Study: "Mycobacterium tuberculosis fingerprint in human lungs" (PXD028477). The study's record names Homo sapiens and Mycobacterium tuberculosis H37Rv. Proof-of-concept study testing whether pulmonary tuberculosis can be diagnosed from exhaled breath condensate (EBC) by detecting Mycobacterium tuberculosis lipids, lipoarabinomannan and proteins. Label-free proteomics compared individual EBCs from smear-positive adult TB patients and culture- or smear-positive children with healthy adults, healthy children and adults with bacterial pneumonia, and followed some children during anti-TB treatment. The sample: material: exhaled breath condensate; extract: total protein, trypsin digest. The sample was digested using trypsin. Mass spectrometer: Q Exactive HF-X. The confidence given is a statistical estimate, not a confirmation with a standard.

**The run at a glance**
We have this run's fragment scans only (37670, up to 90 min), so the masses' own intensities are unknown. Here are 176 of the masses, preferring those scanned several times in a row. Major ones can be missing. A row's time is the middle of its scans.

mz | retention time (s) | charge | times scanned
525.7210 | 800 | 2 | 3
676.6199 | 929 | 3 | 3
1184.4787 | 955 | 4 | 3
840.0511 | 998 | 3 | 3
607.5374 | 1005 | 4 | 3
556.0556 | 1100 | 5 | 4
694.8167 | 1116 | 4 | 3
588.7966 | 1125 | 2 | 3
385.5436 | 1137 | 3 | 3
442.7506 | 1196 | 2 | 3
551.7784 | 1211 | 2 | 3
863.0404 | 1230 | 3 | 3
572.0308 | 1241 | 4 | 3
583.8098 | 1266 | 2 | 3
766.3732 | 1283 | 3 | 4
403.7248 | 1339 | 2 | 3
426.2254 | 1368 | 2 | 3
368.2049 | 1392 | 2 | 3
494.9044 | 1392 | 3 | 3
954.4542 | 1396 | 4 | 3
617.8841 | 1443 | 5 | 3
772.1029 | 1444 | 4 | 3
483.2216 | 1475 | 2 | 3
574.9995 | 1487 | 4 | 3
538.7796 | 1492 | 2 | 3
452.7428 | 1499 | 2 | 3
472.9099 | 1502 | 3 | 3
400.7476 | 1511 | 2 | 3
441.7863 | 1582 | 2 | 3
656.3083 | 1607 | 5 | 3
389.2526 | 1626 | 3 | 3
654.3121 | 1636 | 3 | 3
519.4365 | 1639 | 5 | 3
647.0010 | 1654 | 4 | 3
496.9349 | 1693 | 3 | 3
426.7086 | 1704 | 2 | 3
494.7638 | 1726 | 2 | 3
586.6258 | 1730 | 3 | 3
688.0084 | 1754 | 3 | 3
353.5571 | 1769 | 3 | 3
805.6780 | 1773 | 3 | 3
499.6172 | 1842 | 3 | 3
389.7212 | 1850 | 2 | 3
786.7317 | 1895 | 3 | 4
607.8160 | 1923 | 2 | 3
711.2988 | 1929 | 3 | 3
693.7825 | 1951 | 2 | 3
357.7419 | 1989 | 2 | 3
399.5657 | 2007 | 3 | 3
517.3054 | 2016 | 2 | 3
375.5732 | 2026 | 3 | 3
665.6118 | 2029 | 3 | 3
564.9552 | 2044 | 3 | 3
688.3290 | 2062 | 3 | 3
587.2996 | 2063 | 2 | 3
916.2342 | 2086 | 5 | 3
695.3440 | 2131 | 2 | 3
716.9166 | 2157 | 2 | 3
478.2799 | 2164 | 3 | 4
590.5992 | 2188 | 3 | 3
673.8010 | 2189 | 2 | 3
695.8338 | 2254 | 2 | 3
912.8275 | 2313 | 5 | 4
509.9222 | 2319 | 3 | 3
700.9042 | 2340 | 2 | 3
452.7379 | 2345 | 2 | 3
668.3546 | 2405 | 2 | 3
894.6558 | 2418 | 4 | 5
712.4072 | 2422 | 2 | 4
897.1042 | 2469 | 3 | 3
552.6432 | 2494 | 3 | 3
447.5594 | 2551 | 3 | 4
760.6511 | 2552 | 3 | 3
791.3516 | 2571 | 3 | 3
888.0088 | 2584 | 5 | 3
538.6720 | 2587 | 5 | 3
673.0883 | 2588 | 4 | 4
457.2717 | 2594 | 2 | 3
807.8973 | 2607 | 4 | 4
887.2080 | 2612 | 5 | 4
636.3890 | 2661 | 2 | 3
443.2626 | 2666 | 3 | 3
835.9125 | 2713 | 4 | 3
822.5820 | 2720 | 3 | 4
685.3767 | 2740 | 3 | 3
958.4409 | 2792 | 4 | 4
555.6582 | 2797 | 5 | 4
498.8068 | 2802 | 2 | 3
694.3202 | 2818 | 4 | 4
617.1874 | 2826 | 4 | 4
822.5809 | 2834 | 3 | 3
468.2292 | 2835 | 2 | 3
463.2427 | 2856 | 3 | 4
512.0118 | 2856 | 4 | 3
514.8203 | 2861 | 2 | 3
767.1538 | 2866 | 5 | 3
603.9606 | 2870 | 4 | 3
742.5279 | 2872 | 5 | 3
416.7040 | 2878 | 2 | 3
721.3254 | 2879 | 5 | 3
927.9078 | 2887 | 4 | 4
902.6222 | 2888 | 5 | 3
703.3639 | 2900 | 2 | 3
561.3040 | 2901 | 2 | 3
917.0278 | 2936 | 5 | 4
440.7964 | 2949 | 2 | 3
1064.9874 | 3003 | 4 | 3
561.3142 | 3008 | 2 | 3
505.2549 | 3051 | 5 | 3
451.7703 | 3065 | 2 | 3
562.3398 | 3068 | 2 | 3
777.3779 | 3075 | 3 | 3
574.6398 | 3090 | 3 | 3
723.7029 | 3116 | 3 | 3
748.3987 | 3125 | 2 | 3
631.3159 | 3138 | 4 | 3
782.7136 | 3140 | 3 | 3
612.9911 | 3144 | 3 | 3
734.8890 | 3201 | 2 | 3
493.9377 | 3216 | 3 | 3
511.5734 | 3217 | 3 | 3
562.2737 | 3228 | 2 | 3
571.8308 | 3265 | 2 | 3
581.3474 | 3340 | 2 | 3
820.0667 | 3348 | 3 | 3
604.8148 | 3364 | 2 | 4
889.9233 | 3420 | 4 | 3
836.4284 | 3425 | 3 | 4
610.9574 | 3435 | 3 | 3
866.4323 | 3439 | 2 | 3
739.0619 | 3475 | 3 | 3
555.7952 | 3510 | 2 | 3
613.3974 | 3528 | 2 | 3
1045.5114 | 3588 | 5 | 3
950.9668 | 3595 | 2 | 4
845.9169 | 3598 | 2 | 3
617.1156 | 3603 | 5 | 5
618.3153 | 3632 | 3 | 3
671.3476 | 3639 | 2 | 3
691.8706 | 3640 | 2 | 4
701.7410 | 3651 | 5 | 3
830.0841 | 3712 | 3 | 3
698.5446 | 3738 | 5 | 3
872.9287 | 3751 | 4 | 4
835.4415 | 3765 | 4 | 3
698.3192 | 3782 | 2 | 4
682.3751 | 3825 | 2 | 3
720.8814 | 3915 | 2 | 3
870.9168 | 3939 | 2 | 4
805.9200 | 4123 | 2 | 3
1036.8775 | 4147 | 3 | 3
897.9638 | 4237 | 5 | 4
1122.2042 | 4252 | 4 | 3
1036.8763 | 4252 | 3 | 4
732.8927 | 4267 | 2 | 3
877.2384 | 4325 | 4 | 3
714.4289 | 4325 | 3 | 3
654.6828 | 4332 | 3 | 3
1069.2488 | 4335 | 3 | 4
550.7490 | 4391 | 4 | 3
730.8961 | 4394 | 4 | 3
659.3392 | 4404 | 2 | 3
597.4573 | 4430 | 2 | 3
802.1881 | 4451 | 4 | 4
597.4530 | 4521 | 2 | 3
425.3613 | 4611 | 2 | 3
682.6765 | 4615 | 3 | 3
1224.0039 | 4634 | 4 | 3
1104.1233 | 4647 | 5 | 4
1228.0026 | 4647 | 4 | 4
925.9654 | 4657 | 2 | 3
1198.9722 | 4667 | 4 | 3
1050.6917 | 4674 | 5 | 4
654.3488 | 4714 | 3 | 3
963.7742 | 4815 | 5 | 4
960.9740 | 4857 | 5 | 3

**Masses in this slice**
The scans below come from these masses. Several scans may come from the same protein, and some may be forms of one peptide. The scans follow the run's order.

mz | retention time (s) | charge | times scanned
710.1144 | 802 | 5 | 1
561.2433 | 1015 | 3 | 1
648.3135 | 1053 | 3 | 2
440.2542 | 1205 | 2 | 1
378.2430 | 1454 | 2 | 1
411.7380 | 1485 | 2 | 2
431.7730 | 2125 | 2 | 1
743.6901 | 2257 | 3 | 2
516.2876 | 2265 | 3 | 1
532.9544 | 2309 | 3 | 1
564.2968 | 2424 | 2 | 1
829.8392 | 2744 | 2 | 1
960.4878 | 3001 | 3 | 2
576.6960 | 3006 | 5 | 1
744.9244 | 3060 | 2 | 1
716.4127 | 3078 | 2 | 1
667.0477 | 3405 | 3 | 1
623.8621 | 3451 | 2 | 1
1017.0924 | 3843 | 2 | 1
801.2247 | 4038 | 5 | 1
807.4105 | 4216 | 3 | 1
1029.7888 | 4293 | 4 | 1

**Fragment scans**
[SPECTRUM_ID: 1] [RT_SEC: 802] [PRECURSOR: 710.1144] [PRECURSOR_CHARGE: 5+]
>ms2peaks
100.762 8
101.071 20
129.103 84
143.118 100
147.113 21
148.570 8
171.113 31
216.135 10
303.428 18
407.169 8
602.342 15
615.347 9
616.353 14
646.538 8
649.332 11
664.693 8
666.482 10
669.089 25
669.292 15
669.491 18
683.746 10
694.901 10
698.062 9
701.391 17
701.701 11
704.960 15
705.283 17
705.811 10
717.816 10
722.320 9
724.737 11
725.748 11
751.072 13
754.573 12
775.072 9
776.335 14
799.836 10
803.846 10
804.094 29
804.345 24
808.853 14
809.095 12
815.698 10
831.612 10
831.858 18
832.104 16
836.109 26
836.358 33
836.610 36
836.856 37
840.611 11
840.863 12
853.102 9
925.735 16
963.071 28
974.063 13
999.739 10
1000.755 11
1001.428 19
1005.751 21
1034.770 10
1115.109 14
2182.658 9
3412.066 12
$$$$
Top hit: no reliable match

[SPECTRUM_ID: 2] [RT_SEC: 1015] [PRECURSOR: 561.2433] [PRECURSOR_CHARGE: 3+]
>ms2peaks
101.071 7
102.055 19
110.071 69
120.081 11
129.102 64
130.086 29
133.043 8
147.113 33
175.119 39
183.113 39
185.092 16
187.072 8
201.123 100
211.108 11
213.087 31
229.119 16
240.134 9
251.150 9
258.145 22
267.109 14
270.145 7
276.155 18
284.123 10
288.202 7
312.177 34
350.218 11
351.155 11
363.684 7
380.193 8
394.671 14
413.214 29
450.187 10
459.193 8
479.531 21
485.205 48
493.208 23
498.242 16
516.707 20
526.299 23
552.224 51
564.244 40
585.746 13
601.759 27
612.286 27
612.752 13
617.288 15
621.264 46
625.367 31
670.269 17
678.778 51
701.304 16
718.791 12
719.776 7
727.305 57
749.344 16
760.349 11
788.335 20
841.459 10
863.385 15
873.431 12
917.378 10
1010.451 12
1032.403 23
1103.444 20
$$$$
Top hit: EVPDAC(cam)FNHNGEHR (prob. 0.99)
Source protein: Thrombospondin-1 (THBS1, P07996)
Assigned peaks:
m/z 201.123: a2+
m/z 110.071: imm H
m/z 727.305: y12++
m/z 678.778: y11++
m/z 485.205: y12+++
m/z 175.119: y1+
m/z 312.177: y2+
m/z 213.087: internal PD
m/z 612.286: y5+
m/z 102.055: a1+
m/z 670.269: y11-NH3++
m/z 498.242: y4+
m/z 749.344: y6+
m/z 185.092: internal PD-CO
m/z 229.119: b2+
m/z 863.385: y7+
m/z 267.109: internal EH
m/z 585.746: y9++
m/z 718.791: y12-NH3++
m/z 1010.451: y8+
m/z 120.081: imm F
m/z 211.108: b2-H2O+
m/z 284.123: internal PDA
m/z 133.043: imm C(cam)
m/z 187.072: internal DA

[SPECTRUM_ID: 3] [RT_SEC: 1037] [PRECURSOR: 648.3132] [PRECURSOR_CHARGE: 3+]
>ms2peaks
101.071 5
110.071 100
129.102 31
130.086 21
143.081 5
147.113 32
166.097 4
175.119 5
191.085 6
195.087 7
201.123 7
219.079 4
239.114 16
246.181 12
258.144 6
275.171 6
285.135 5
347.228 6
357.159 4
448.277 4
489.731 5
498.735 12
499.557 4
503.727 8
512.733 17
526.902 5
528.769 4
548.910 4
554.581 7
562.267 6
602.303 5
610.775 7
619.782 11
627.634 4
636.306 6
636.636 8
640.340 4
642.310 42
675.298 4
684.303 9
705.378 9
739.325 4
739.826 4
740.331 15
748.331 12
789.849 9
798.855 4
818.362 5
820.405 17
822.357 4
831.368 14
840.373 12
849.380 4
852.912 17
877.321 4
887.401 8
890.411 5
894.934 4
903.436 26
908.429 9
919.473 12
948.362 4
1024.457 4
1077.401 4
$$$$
Top hit: HTTERDFHVDEQTTVK (prob. 0.99)
Assigned peaks:
m/z 110.071: imm H
m/z 642.310: prec-H2O+++
m/z 147.113: y1+
m/z 129.102: y1-H2O+
m/z 903.436: y15++
m/z 130.086: y1-NH3+
m/z 852.912: y14++
m/z 512.733: b8++
m/z 820.405: y7+
m/z 239.114: b2+
m/z 740.331: b6+
m/z 246.181: y2+
m/z 919.473: y8+
m/z 748.331: b12++
m/z 840.373: b14-H2O++
m/z 619.782: b10++
m/z 705.378: y6+
m/z 789.849: b13-H2O++
m/z 684.303: b11++
m/z 503.727: b8-H2O++
m/z 887.401: b7+
m/z 201.123: internal TV
m/z 610.775: b10-H2O++
m/z 562.267: b9++
m/z 347.228: y3+
m/z 602.303: y10++
m/z 101.071: imm Q
m/z 285.135: internal FH
m/z 675.298: b11-H2O++
m/z 528.769: y9++
m/z 739.826: b12-H2O++ isotope
m/z 798.855: b13++
m/z 448.277: y4+
m/z 1024.457: b8+
m/z 739.325: b12-H2O++
m/z 849.380: b14++

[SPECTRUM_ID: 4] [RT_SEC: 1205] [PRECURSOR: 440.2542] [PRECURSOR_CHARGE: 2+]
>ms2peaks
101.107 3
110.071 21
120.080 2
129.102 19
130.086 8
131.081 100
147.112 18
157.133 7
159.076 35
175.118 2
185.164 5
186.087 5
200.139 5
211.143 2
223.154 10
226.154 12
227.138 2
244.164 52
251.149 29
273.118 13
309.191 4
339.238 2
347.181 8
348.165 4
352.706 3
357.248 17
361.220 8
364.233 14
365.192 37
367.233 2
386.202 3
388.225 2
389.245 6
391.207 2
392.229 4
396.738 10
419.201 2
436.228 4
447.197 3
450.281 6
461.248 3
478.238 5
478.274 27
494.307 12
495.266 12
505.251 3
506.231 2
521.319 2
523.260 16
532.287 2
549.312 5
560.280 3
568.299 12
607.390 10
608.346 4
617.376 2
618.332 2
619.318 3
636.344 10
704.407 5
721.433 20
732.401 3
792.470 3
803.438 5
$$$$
Top hit: SANLHLPK (prob. 0.99)
Assigned peaks:
m/z 131.081: a2+
m/z 244.164: y2+
m/z 365.192: internal NLH
m/z 159.076: b2+
m/z 251.149: internal LH
m/z 478.274: internal NLHL
m/z 110.071: imm H
m/z 721.433: y6+
m/z 129.102: y1-H2O+
m/z 147.112: y1+
m/z 357.248: y3+
m/z 523.260: b5+
m/z 364.233: internal LHL
m/z 273.118: b3+
m/z 226.154: y2-H2O+
m/z 495.266: a5+
m/z 494.307: y4+
m/z 396.738: y7++
m/z 223.154: internal LH-CO
m/z 607.390: y5+
m/z 636.344: b6+
m/z 130.086: y1-NH3+
m/z 361.220: y6++
m/z 186.087: internal AN
m/z 704.407: y6-NH3+
m/z 436.228: internal ANLH
m/z 608.346: a6+
m/z 386.202: b4+
m/z 619.318: b6-NH3+
m/z 101.107: imm K
m/z 352.706: y6-NH3++
m/z 505.251: b5-H2O+
m/z 792.470: y7+
m/z 506.231: b5-NH3+
m/z 227.138: y2-NH3+
m/z 618.332: b6-H2O+
m/z 211.143: internal LP
m/z 339.238: y3-H2O+
m/z 388.225: y7-NH3++

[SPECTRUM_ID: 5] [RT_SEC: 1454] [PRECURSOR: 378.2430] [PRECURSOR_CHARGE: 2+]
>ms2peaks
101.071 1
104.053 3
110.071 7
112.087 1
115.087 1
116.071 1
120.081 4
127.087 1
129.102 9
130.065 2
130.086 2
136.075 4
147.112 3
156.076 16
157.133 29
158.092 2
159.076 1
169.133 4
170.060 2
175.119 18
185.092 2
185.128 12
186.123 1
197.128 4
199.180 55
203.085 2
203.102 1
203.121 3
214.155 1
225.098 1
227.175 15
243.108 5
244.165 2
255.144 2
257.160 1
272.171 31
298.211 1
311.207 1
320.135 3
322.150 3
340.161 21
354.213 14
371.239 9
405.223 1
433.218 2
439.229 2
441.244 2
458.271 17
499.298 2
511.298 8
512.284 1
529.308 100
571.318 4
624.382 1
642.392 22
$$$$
Top hit: LLASPVR (prob. 0.99)
Assigned peaks:
m/z 529.308: y5+
m/z 199.180: a2+
m/z 157.133: internal LA-CO
m/z 642.392: y6+
m/z 175.119: y1+
m/z 458.271: y4+
m/z 227.175: b2+
m/z 354.213: y3-NH3+
m/z 185.128: internal LA
m/z 371.239: y3+
m/z 511.298: y5-H2O+
m/z 197.128: internal PV
m/z 169.133: internal PV-CO
m/z 441.244: y4-NH3+
m/z 158.092: y1-NH3+
m/z 185.092: internal SP
m/z 512.284: y5-NH3+
m/z 159.076: internal AS
m/z 112.087: imm R-NH3
m/z 624.382: y6-H2O+
m/z 257.160: y2-NH3+
m/z 298.211: b3+

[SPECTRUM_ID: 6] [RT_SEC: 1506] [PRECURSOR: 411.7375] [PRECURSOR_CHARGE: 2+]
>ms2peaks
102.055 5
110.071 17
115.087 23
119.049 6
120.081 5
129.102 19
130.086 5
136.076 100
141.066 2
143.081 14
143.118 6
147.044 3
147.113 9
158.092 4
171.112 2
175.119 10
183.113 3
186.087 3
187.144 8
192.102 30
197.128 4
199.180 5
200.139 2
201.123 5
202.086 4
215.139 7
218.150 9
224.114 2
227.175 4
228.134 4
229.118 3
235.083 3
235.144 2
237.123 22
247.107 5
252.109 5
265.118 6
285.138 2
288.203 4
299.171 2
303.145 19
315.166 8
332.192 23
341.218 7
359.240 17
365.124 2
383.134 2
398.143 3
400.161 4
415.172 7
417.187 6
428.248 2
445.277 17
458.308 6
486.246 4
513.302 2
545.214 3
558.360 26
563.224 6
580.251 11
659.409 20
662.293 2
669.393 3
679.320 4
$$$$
Top hit: YTLINAK (prob. 0.99)
Assigned peaks:
m/z 136.076: imm Y
m/z 558.360: y5+
m/z 332.192: y3+
m/z 237.123: a2+
m/z 659.409: y6+
m/z 129.102: y1-H2O+
m/z 445.277: y4+
m/z 218.150: y2+
m/z 147.113: y1+
m/z 187.144: internal TL-CO
m/z 315.166: y3-NH3+
m/z 215.139: internal TL
m/z 341.218: internal LIN
m/z 265.118: b2+
m/z 247.107: b2-H2O+
m/z 130.086: y1-NH3+
m/z 201.123: y2-NH3+
m/z 199.180: internal LI-CO
m/z 228.134: internal IN
m/z 197.128: internal TL-H2O
m/z 158.092: internal NA-CO
m/z 227.175: internal LI
m/z 186.087: internal NA
m/z 299.171: internal INA
m/z 200.139: y2-H2O+
m/z 428.248: y4-NH3+

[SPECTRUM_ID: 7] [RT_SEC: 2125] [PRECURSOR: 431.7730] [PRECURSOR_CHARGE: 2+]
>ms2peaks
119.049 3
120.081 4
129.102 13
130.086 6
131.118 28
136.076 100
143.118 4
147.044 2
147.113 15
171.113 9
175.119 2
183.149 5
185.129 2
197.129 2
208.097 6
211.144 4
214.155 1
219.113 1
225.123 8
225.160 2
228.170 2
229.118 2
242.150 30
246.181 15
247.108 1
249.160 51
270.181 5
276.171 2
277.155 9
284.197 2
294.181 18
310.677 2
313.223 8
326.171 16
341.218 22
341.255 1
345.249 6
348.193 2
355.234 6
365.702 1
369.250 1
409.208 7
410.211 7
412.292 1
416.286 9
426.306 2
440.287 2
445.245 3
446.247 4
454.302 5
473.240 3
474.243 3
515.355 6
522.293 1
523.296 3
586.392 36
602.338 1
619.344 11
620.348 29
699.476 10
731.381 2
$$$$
Top hit: YLAVAVVK (prob. 0.99)
Assigned peaks:
m/z 136.076: imm Y
m/z 249.160: a2+
m/z 586.392: y6+
m/z 242.150: internal AVA
m/z 341.218: internal AVAV
m/z 147.113: y1+
m/z 246.181: y2+
m/z 129.102: y1-H2O+
m/z 699.476: y7+
m/z 277.155: b2+
m/z 416.286: y4+
m/z 171.113: internal AV
m/z 130.086: y1-NH3+
m/z 345.249: y3+
m/z 355.234: internal LAVA
m/z 515.355: y5+
m/z 270.181: internal VAV
m/z 143.118: internal AV-CO
m/z 228.170: y2-H2O+
m/z 284.197: internal LAV
m/z 348.193: b3+
m/z 185.129: internal LA
m/z 369.250: internal VAVV

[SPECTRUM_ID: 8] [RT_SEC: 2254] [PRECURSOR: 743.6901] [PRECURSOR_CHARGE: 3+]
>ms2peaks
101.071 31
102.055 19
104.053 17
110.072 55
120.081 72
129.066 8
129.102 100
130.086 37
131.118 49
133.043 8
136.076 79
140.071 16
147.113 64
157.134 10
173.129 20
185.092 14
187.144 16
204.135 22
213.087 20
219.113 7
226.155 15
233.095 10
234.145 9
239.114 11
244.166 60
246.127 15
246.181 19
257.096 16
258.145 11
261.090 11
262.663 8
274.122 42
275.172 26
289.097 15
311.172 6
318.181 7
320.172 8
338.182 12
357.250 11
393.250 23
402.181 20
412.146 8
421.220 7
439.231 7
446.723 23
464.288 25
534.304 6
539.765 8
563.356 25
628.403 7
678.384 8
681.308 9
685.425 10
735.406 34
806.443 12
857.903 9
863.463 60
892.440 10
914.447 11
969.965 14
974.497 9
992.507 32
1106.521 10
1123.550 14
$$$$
Top hit: TEVEAGASGYSVTGGGDQGIFVK (prob. 0.90)
Source protein: Protein AHNAK2 (AHNAK2, Q8IVF2)
Assigned peaks:
m/z 129.102: y1-H2O+
m/z 136.076: imm Y
m/z 120.081: imm F
m/z 147.113: y1+
m/z 863.463: y8+
m/z 130.086: y1-NH3+
m/z 101.071: imm Q
m/z 563.356: y5+
m/z 393.250: y3+
m/z 213.087: b2-H2O+
m/z 246.181: y2+
m/z 102.055: imm E
m/z 806.443: y7+
m/z 258.145: internal VTG
m/z 318.181: internal GIF

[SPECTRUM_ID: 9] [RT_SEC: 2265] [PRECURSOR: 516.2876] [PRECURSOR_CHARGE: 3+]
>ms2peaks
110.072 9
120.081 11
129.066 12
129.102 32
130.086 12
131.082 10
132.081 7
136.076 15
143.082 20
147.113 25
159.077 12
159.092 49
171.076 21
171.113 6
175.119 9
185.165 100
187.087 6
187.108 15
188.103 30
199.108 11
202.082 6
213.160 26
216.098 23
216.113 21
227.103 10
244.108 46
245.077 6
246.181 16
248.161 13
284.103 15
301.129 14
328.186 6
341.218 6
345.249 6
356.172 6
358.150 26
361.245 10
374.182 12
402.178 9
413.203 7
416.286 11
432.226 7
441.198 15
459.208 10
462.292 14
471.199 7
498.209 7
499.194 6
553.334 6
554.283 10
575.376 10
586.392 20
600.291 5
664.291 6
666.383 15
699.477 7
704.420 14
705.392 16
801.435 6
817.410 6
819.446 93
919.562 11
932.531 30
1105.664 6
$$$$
Against scan 7, this peptide measures about 684.31 Da heavier. Shared peaks include scan 7's y1+, y2+, y3+, y4+, y6+ and y7+.
Top hit: NTPEK(cm)GYLAVAVVK (prob. 0.75)
Assigned peaks:
m/z 129.102: y1-H2O+
m/z 188.103: a2+
m/z 147.113: y1+
m/z 216.098: b2+
m/z 586.392: y6+
m/z 246.181: y2+
m/z 666.383: y12++
m/z 136.076: imm Y
m/z 130.086: y1-NH3+
m/z 416.286: y4+
m/z 919.562: y9+
m/z 699.477: y7+
m/z 1105.664: y10+
m/z 553.334: y10++
m/z 345.249: y3+

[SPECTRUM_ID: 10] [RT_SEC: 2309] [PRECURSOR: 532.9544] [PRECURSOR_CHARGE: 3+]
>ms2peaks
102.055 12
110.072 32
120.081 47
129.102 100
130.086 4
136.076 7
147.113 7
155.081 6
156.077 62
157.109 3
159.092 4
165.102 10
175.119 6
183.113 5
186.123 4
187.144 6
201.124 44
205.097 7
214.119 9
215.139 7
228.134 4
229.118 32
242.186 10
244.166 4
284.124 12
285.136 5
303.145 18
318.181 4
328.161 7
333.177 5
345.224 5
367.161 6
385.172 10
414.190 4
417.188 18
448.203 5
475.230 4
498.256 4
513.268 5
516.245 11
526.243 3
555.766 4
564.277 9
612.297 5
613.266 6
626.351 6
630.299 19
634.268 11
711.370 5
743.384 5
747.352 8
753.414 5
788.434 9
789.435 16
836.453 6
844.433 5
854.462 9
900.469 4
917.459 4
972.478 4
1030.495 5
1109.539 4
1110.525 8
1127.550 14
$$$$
Top hit: VELKPGETLNVNFH (prob. 0.99)
Assigned peaks:
m/z 156.077: y1+
m/z 120.081: imm F
m/z 201.124: a2+
m/z 110.072: imm H
m/z 229.118: b2+
m/z 630.299: y5+
m/z 417.188: y3+
m/z 303.145: y2+
m/z 1127.550: y10+
m/z 102.055: imm E
m/z 284.124: internal PGE
m/z 242.186: internal LK
m/z 385.172: internal PGET
m/z 214.119: internal NV
m/z 854.462: b8+
m/z 564.277: y10++
m/z 1110.525: y10-NH3+
m/z 328.161: internal NVN
m/z 215.139: internal TL
m/z 155.081: internal PG
m/z 187.144: internal TL-CO
m/z 836.453: b8-H2O+
m/z 844.433: y7+
m/z 743.384: y6+
m/z 285.136: y2-H2O+
m/z 612.297: internal PGETLN
m/z 1030.495: y9+
m/z 753.414: b7+
m/z 186.123: internal NV-CO
m/z 498.256: internal PGETL
m/z 475.230: internal NVNF
m/z 1109.539: y10-H2O+
m/z 555.766: y10-NH3++
m/z 228.134: internal LN

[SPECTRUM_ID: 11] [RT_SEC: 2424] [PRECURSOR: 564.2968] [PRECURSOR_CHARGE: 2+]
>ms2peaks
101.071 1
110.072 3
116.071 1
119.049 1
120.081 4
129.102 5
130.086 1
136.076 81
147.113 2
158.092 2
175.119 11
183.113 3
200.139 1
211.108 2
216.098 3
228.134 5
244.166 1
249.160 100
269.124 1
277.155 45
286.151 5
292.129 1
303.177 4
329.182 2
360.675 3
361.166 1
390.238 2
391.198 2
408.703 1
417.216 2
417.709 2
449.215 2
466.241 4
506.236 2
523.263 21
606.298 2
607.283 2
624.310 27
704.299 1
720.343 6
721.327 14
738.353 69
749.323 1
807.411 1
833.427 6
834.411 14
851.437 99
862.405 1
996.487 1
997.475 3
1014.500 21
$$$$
Top hit: LYLNTGYQR (prob. 0.99)
Assigned peaks:
m/z 249.160: a2+
m/z 851.437: y7+
m/z 136.076: imm Y
m/z 738.353: y6+
m/z 277.155: b2+
m/z 624.310: y5+
m/z 1014.500: y8+
m/z 523.263: y4+
m/z 721.327: y6-NH3+
m/z 834.411: y7-NH3+
m/z 175.119: y1+
m/z 720.343: y6-H2O+
m/z 833.427: y7-H2O+
m/z 228.134: internal LN
m/z 286.151: y2-NH3+
m/z 466.241: y3+
m/z 303.177: y2+
m/z 997.475: y8-NH3+
m/z 360.675: y6-H2O++
m/z 216.098: internal NT
m/z 417.216: y7-H2O++
m/z 606.298: y5-H2O+
m/z 607.283: y5-NH3+
m/z 417.709: y7-NH3++
m/z 391.198: internal YLN
m/z 390.238: b3+
m/z 329.182: internal LNT
m/z 506.236: y4-NH3+
m/z 449.215: y3-NH3+
m/z 158.092: y1-NH3+
m/z 101.071: imm Q
m/z 200.139: internal LN-CO
m/z 361.166: y6-NH3++
m/z 292.129: internal YQ
m/z 996.487: y8-H2O+
m/z 807.411: b7-H2O+

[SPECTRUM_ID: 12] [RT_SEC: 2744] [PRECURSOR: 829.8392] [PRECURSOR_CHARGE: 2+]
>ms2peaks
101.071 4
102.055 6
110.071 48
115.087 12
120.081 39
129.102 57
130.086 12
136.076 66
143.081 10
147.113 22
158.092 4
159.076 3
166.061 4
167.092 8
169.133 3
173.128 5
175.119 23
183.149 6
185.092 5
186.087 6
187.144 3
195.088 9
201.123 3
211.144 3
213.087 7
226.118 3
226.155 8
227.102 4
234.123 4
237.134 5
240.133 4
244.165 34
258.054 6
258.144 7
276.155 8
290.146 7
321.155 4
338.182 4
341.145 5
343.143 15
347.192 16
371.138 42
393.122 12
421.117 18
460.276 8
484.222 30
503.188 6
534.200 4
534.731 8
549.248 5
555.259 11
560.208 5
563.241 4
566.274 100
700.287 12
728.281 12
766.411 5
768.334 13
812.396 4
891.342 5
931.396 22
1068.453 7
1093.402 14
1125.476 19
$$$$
Top hit: C(cam)N(-nh3)YLGHYSDPMYR (prob. 0.75)
Source protein: Thrombospondin-1 (THBS1, P07996), if the peptide is right
Assigned peaks:
m/z 566.274: y4+
m/z 136.076: imm Y
m/z 110.071: imm H
m/z 175.119: y1+
m/z 931.396: y7+
m/z 1125.476: y9+
m/z 421.117: b3+
m/z 1093.402: b9+
m/z 768.334: y6+
m/z 728.281: b6+
m/z 700.287: a6+
m/z 393.122: a3+
m/z 195.088: internal GH
m/z 534.731: y8++
m/z 167.092: internal GH-CO
m/z 1068.453: y8+
m/z 213.087: internal DP
m/z 503.188: internal HYSD
m/z 258.054: b2+
m/z 549.248: y4-NH3+
m/z 185.092: internal DP-CO
m/z 891.342: b7+
m/z 563.241: y9++
m/z 338.182: y2+
m/z 534.200: b4+
m/z 158.092: y1-NH3+
m/z 321.155: y2-NH3+

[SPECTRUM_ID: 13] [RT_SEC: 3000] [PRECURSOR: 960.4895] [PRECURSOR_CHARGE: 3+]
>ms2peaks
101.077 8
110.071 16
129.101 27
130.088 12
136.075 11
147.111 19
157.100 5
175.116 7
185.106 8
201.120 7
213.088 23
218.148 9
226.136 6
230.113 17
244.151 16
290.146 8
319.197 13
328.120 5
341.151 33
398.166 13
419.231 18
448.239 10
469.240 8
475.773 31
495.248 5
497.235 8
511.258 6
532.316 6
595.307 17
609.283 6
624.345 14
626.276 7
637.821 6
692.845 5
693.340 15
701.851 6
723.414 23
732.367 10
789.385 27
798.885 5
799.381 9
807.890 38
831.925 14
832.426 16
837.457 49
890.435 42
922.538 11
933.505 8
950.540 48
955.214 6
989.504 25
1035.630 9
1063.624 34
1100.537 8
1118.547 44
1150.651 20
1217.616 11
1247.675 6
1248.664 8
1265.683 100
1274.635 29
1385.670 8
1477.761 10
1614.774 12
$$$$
Top hit: RPQELVNLLSDPDQGVEVTGHFETAK (prob. 0.99)
Assigned peaks:
m/z 1265.683: b11+
m/z 837.457: b7+
m/z 950.540: b8+
m/z 1118.547: y10+
m/z 890.435: y8+
m/z 807.890: y15++
m/z 1063.624: b9+
m/z 475.773: b8++
m/z 1274.635: y12+
m/z 129.101: y1-H2O+
m/z 789.385: y7+
m/z 989.504: y9+
m/z 213.088: internal DP
m/z 723.414: b6+
m/z 1150.651: b10+
m/z 147.111: y1+
m/z 419.231: b7++
m/z 595.307: y5+
m/z 110.071: imm H
m/z 832.426: b15++ isotope
m/z 693.340: y13-NH3++
m/z 624.345: b5+
m/z 831.925: b15++
m/z 398.166: internal PDQG
m/z 319.197: y3+
m/z 130.088: y1-NH3+
m/z 1614.774: y15+
m/z 1217.616: y11+
m/z 448.239: y4+
m/z 1477.761: b13+
m/z 732.367: y6+
m/z 218.148: y2+
m/z 799.381: y15-NH3++
m/z 1035.630: a9+
m/z 1100.537: y10-H2O+
m/z 933.505: b8-NH3+
m/z 1248.664: b11-NH3+
m/z 497.235: internal PDQGV
m/z 1385.670: y13-NH3+
m/z 201.120: y2-NH3+
m/z 626.276: internal PDQGVE
m/z 1247.675: b11-H2O+
m/z 637.821: y12++
m/z 532.316: b9++
m/z 511.258: b4+
m/z 701.851: y13++
m/z 798.885: y15-H2O++
m/z 692.845: y13-H2O++

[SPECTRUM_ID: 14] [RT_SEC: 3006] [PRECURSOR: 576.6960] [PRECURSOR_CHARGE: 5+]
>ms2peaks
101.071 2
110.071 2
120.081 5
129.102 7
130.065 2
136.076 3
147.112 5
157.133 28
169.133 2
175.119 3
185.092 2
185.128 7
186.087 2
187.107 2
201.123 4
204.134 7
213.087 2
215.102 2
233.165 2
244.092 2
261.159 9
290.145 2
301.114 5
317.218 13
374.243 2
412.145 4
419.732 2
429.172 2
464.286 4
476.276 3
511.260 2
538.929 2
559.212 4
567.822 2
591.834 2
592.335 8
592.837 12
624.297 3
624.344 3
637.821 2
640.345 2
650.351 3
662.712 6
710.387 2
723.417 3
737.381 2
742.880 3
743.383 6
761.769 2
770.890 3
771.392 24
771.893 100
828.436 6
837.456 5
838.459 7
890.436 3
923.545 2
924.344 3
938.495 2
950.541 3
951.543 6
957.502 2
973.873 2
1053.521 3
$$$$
The same neutral mass as scan 13, in a different charge state and at about the same time. The peaks in common include scan 13's b4+, b5+, b6+, b7+, b8+, y1+, y8+ and y12++.
Top hit: RPQELVNLLSDPDQGVEVTGHFETAK (prob. 0.90)
Assigned peaks:
m/z 129.102: y1-H2O+
m/z 120.081: imm F
m/z 837.456: b7+
m/z 147.112: y1+
m/z 201.123: y2-NH3+
m/z 890.436: y8+
m/z 950.541: b8+
m/z 723.417: b6+
m/z 624.344: b5+
m/z 637.821: y12++
m/z 511.260: b4+
m/z 101.071: imm Q
m/z 110.071: imm H
m/z 538.929: y15+++

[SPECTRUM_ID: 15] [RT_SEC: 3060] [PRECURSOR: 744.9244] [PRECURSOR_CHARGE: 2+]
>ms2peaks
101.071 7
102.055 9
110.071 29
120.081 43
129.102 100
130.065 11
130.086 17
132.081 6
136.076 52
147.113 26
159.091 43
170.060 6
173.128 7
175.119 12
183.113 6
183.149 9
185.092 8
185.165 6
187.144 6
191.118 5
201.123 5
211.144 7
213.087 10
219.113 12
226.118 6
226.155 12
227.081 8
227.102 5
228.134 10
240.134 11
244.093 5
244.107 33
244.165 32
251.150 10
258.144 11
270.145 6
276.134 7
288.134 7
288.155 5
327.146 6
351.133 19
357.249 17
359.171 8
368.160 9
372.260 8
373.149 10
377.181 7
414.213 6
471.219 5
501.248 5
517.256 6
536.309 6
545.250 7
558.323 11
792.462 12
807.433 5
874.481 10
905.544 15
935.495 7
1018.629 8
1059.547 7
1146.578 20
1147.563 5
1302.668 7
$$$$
Top hit: LNNELLAK(cam)FLEK (prob. 0.70)
Assigned peaks:
m/z 129.102: y1-H2O+
m/z 120.081: imm F
m/z 147.113: y1+
m/z 130.086: y1-NH3+
m/z 905.544: y7+
m/z 792.462: y6+
m/z 258.144: y2-H2O+
m/z 228.134: b2+
m/z 102.055: imm E
m/z 1018.629: y8+
m/z 536.309: y4+
m/z 471.219: b4+

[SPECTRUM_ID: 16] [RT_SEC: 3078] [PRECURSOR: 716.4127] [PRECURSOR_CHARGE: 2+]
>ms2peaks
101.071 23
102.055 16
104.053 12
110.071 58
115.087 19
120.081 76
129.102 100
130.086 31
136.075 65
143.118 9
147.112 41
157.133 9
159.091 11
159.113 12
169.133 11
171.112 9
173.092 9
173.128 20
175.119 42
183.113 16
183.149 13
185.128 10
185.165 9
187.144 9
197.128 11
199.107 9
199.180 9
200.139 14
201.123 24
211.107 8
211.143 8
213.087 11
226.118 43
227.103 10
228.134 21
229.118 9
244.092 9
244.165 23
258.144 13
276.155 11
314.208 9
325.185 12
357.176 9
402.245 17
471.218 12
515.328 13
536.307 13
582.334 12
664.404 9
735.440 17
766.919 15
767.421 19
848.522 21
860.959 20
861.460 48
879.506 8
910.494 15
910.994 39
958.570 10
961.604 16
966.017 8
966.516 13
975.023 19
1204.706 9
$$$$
Top hit: LNNELLAKFLEK (prob. 0.99)
Assigned peaks:
m/z 129.102: y1-H2O+
m/z 120.081: imm F
m/z 147.112: y1+
m/z 130.086: y1-NH3+
m/z 228.134: b2+
m/z 848.522: y7+
m/z 735.440: y6+
m/z 102.055: imm E
m/z 961.604: y8+
m/z 200.139: a2+
m/z 536.307: y4+
m/z 258.144: y2-H2O+
m/z 471.218: b4+
m/z 276.155: y2+
m/z 664.404: y5+
m/z 357.176: internal NEL
m/z 1204.706: y10+
m/z 211.107: b2-NH3+

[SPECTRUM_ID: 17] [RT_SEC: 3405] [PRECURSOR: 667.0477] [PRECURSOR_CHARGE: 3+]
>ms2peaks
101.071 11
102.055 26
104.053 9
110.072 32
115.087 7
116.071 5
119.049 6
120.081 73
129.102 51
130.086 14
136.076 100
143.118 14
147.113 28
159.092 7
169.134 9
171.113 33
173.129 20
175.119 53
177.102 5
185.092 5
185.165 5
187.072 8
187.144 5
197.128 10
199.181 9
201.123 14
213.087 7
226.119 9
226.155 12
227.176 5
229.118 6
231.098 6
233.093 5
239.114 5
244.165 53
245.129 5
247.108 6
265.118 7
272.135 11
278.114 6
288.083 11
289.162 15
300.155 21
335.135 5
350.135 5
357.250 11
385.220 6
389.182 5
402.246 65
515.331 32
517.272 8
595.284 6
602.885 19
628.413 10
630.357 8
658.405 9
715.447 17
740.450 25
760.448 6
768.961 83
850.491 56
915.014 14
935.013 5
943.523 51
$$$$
Top hit: none found

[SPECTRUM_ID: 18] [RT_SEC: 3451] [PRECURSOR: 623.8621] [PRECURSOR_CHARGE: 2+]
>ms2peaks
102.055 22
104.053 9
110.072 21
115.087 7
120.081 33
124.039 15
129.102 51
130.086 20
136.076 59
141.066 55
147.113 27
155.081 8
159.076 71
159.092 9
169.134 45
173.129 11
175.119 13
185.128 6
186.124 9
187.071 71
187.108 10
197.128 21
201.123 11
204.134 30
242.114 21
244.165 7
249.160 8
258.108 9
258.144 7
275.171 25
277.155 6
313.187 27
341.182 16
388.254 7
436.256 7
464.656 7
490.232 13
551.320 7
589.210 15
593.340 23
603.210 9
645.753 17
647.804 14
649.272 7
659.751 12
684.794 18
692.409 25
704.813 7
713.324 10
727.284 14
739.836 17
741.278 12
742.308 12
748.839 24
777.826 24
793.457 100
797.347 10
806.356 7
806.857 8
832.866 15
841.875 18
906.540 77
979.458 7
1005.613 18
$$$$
Top hit: SGPVLTVTLFGR (prob. 0.99)
Assigned peaks:
m/z 793.457: y7+
m/z 906.540: y8+
m/z 120.081: imm F
m/z 313.187: a4+
m/z 692.409: y6+
m/z 593.340: y5+
m/z 242.114: b3+
m/z 1005.613: y9+
m/z 341.182: b4+
m/z 175.119: y1+
m/z 436.256: b5-H2O+

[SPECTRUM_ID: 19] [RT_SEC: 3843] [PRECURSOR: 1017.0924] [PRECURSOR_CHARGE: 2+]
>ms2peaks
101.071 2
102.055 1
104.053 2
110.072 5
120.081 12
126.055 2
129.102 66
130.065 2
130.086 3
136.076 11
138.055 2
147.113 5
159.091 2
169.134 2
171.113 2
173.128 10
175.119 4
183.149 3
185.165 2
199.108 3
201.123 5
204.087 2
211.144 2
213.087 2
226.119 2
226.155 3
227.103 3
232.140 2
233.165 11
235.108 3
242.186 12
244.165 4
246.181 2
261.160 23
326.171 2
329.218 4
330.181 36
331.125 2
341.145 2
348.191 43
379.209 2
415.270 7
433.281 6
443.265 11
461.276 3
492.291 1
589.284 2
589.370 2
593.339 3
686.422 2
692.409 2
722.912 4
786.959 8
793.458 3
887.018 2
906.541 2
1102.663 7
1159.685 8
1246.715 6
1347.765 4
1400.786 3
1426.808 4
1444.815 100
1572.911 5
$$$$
Compared with scan 18, the neutral mass is about 786.46 Da heavier. Recurring here: scan 18's y1+, y5+, y6+, y7+ and y8+.
Top hit: LFSLKPTSGPVLTVTLFGR (prob. 0.99)
Assigned peaks:
m/z 1444.815: y14+
m/z 348.191: b3+
m/z 330.181: b3-H2O+
m/z 261.160: b2+
m/z 120.081: imm F
m/z 242.186: internal LK
m/z 443.265: b4-H2O+
m/z 233.165: a2+
m/z 173.128: internal SL-CO
m/z 786.959: y15++
m/z 1159.685: y11+
m/z 1102.663: y10+
m/z 433.281: a4+
m/z 1246.715: y12+
m/z 201.123: internal SL
m/z 1572.911: y15+
m/z 1347.765: y13+
m/z 329.218: internal SLK
m/z 1426.808: y14-H2O+
m/z 175.119: y1+
m/z 722.912: y14++
m/z 793.458: y7+
m/z 461.276: b4+
m/z 593.339: y5+
m/z 199.108: internal PT
m/z 235.108: internal FS
m/z 226.155: internal KP
m/z 906.541: y8+
m/z 379.209: y3+
m/z 589.370: b5+
m/z 171.113: internal PT-CO
m/z 232.140: y2+
m/z 686.422: b6+
m/z 692.409: y6+
m/z 887.018: y17++
m/z 492.291: y4+

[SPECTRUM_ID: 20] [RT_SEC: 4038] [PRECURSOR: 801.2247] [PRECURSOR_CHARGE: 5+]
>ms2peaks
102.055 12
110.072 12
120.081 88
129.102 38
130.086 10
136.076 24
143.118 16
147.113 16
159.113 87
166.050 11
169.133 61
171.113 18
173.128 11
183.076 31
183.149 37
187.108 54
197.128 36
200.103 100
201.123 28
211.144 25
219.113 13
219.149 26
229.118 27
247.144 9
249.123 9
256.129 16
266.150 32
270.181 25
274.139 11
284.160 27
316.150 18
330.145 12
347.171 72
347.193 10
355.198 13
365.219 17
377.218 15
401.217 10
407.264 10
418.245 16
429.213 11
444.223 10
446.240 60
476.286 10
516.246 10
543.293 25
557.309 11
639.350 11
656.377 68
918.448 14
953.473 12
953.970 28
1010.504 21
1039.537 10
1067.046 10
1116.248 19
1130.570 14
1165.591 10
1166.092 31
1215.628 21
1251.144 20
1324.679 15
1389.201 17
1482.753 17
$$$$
Top hit: AQFVPLPVSVSVEFAVAATDCIAKEVVDPTKCNLLAEK (prob. 0.60)
Assigned peaks:
m/z 200.103: b2+
m/z 120.081: imm F
m/z 347.171: b3+
m/z 656.377: b6+
m/z 446.240: b4+
m/z 129.102: y1-H2O+
m/z 266.150: internal PVS-H2O
m/z 183.076: b2-NH3+
m/z 284.160: internal PVS
m/z 543.293: b5+
m/z 1116.248: y32+++
m/z 316.150: internal SVE
m/z 1482.753: y28++
m/z 418.245: a4+
m/z 147.113: y1+
m/z 256.129: internal SVS-H2O
m/z 102.055: imm E
m/z 330.145: b3-NH3+
m/z 639.350: b6-NH3+
m/z 274.139: internal SVS
m/z 429.213: b4-NH3+
m/z 347.193: y3+
m/z 407.264: internal VPLP
m/z 130.086: y1-NH3+

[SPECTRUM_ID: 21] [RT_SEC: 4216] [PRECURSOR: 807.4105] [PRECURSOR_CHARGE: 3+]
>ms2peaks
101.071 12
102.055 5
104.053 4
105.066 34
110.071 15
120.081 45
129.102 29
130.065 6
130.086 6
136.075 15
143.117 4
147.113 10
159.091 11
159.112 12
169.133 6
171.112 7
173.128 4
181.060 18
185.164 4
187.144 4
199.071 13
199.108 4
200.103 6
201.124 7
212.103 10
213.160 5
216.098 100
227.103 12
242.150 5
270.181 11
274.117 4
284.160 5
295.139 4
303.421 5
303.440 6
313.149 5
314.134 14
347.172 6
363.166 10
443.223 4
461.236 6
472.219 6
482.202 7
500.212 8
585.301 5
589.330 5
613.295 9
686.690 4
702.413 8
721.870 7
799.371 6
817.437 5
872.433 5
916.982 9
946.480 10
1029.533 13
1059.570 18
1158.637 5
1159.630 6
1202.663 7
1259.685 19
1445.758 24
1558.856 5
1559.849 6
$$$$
Top hit: SQFPESWLWTVIEDLKQADK (prob. 0.99)
Assigned peaks:
m/z 216.098: b2+
m/z 120.081: imm F
m/z 129.102: y1-H2O+
m/z 1445.758: y12+
m/z 1259.685: y11+
m/z 1059.570: y9+
m/z 314.134: internal PES
m/z 1029.533: y17++
m/z 199.071: b2-NH3+
m/z 227.103: internal PE
m/z 101.071: imm Q
m/z 159.091: imm W
m/z 147.113: y1+
m/z 946.480: y8+
m/z 363.166: b3+
m/z 613.295: internal PESWL
m/z 702.413: y6+
m/z 500.212: internal PESW
m/z 201.124: internal TV
m/z 130.086: y1-NH3+
m/z 200.103: internal QA
m/z 461.236: y4+
m/z 1559.849: y13+ isotope
m/z 589.330: y5+
m/z 1158.637: y10+
m/z 1558.856: y13+
m/z 817.437: y7+
m/z 213.160: internal VI
m/z 102.055: imm E
m/z 274.117: internal SW
m/z 199.108: internal PE-CO
m/z 173.128: internal TV-CO
m/z 443.223: y4-H2O+
m/z 185.164: internal VI-CO
m/z 686.690: y17+++

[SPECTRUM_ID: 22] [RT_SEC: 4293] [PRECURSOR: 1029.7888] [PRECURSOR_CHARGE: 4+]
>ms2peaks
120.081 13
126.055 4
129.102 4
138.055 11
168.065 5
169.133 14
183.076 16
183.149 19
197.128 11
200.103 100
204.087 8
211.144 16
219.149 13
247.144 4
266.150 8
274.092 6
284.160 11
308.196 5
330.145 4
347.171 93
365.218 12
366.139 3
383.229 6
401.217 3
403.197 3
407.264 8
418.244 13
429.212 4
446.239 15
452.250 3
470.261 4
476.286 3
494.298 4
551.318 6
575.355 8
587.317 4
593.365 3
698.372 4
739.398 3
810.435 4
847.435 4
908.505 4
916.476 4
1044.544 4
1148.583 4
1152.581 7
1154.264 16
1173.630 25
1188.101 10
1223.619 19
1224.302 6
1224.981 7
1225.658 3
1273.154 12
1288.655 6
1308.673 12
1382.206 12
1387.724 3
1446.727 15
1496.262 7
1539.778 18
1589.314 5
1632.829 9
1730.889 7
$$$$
Top hit: AQFVPLPVSVSVEFAVAATDC(cam)IAKEVVDPTKC(cam)NLLAEK (prob. 0.99)
Assigned peaks:
m/z 200.103: b2+
m/z 347.171: b3+
m/z 1173.630: y10+
m/z 183.149: internal PL-CO
m/z 1223.619: y22++
m/z 1539.778: y28++
m/z 211.144: internal PL
m/z 1154.264: y32+++
m/z 183.076: b2-NH3+
m/z 1446.727: y26++
m/z 446.239: b4+
m/z 169.133: internal VP-CO
m/z 219.149: internal FV-CO
m/z 418.244: a4+
m/z 120.081: imm F
m/z 1273.154: y23++
m/z 1308.673: y24++
m/z 1382.206: y25++
m/z 197.128: internal VP
m/z 284.160: internal PVS
m/z 1188.101: y21++
m/z 1632.829: y30++
m/z 407.264: internal VPLP
m/z 266.150: internal PVS-H2O
m/z 1496.262: y27++
m/z 1730.889: y32++
m/z 1152.581: y20++
m/z 1288.655: y11+
m/z 383.229: internal PVSV
m/z 1224.302: y34+++
m/z 308.196: internal PLP
m/z 1589.314: y29++
m/z 129.102: y1-H2O+
m/z 247.144: internal FV
m/z 494.298: internal PLPVS
m/z 1044.544: y18++
m/z 470.261: internal PVSVS
m/z 587.317: y10++
m/z 330.145: b3-NH3+
m/z 429.212: b4-NH3+
m/z 847.435: y7+
m/z 1387.724: y12+
m/z 593.365: internal PLPVSV

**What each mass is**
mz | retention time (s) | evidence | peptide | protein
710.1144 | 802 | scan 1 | not assigned | -
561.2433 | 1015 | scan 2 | EVPDAC(cam)FNHNGEHR | THBS1
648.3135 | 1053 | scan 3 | HTTERDFHVDEQTTVK | -
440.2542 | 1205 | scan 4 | SANLHLPK | -
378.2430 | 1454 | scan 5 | LLASPVR | -
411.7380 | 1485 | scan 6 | YTLINAK | -
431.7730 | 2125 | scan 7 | YLAVAVVK | -
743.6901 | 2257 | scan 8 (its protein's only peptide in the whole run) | TEVEAGASGYSVTGGGDQGIFVK | AHNAK2 (rests on one peptide)
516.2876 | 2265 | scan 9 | NTPEK(cm)GYLAVAVVK (uncertain) | -
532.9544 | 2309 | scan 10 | VELKPGETLNVNFH | -
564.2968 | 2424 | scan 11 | LYLNTGYQR | -
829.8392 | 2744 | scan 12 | C(cam)N(-nh3)YLGHYSDPMYR (uncertain) | THBS1, if the peptide is right
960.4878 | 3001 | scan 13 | RPQELVNLLSDPDQGVEVTGHFETAK | -
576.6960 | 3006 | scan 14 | RPQELVNLLSDPDQGVEVTGHFETAK | -
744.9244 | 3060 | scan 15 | LNNELLAK(cam)FLEK (uncertain) | -
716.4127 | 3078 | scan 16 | LNNELLAKFLEK | -
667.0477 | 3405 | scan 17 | not assigned | -
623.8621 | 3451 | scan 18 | SGPVLTVTLFGR | -
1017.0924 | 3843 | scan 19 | LFSLKPTSGPVLTVTLFGR | -
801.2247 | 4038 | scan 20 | AQFVPLPVSVSVEFAVAATDCIAKEVVDPTKCNLLAEK (uncertain) | -
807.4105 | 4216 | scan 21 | SQFPESWLWTVIEDLKQADK | -
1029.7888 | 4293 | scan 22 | AQFVPLPVSVSVEFAVAATDC(cam)IAKEVVDPTKC(cam)NLLAEK | -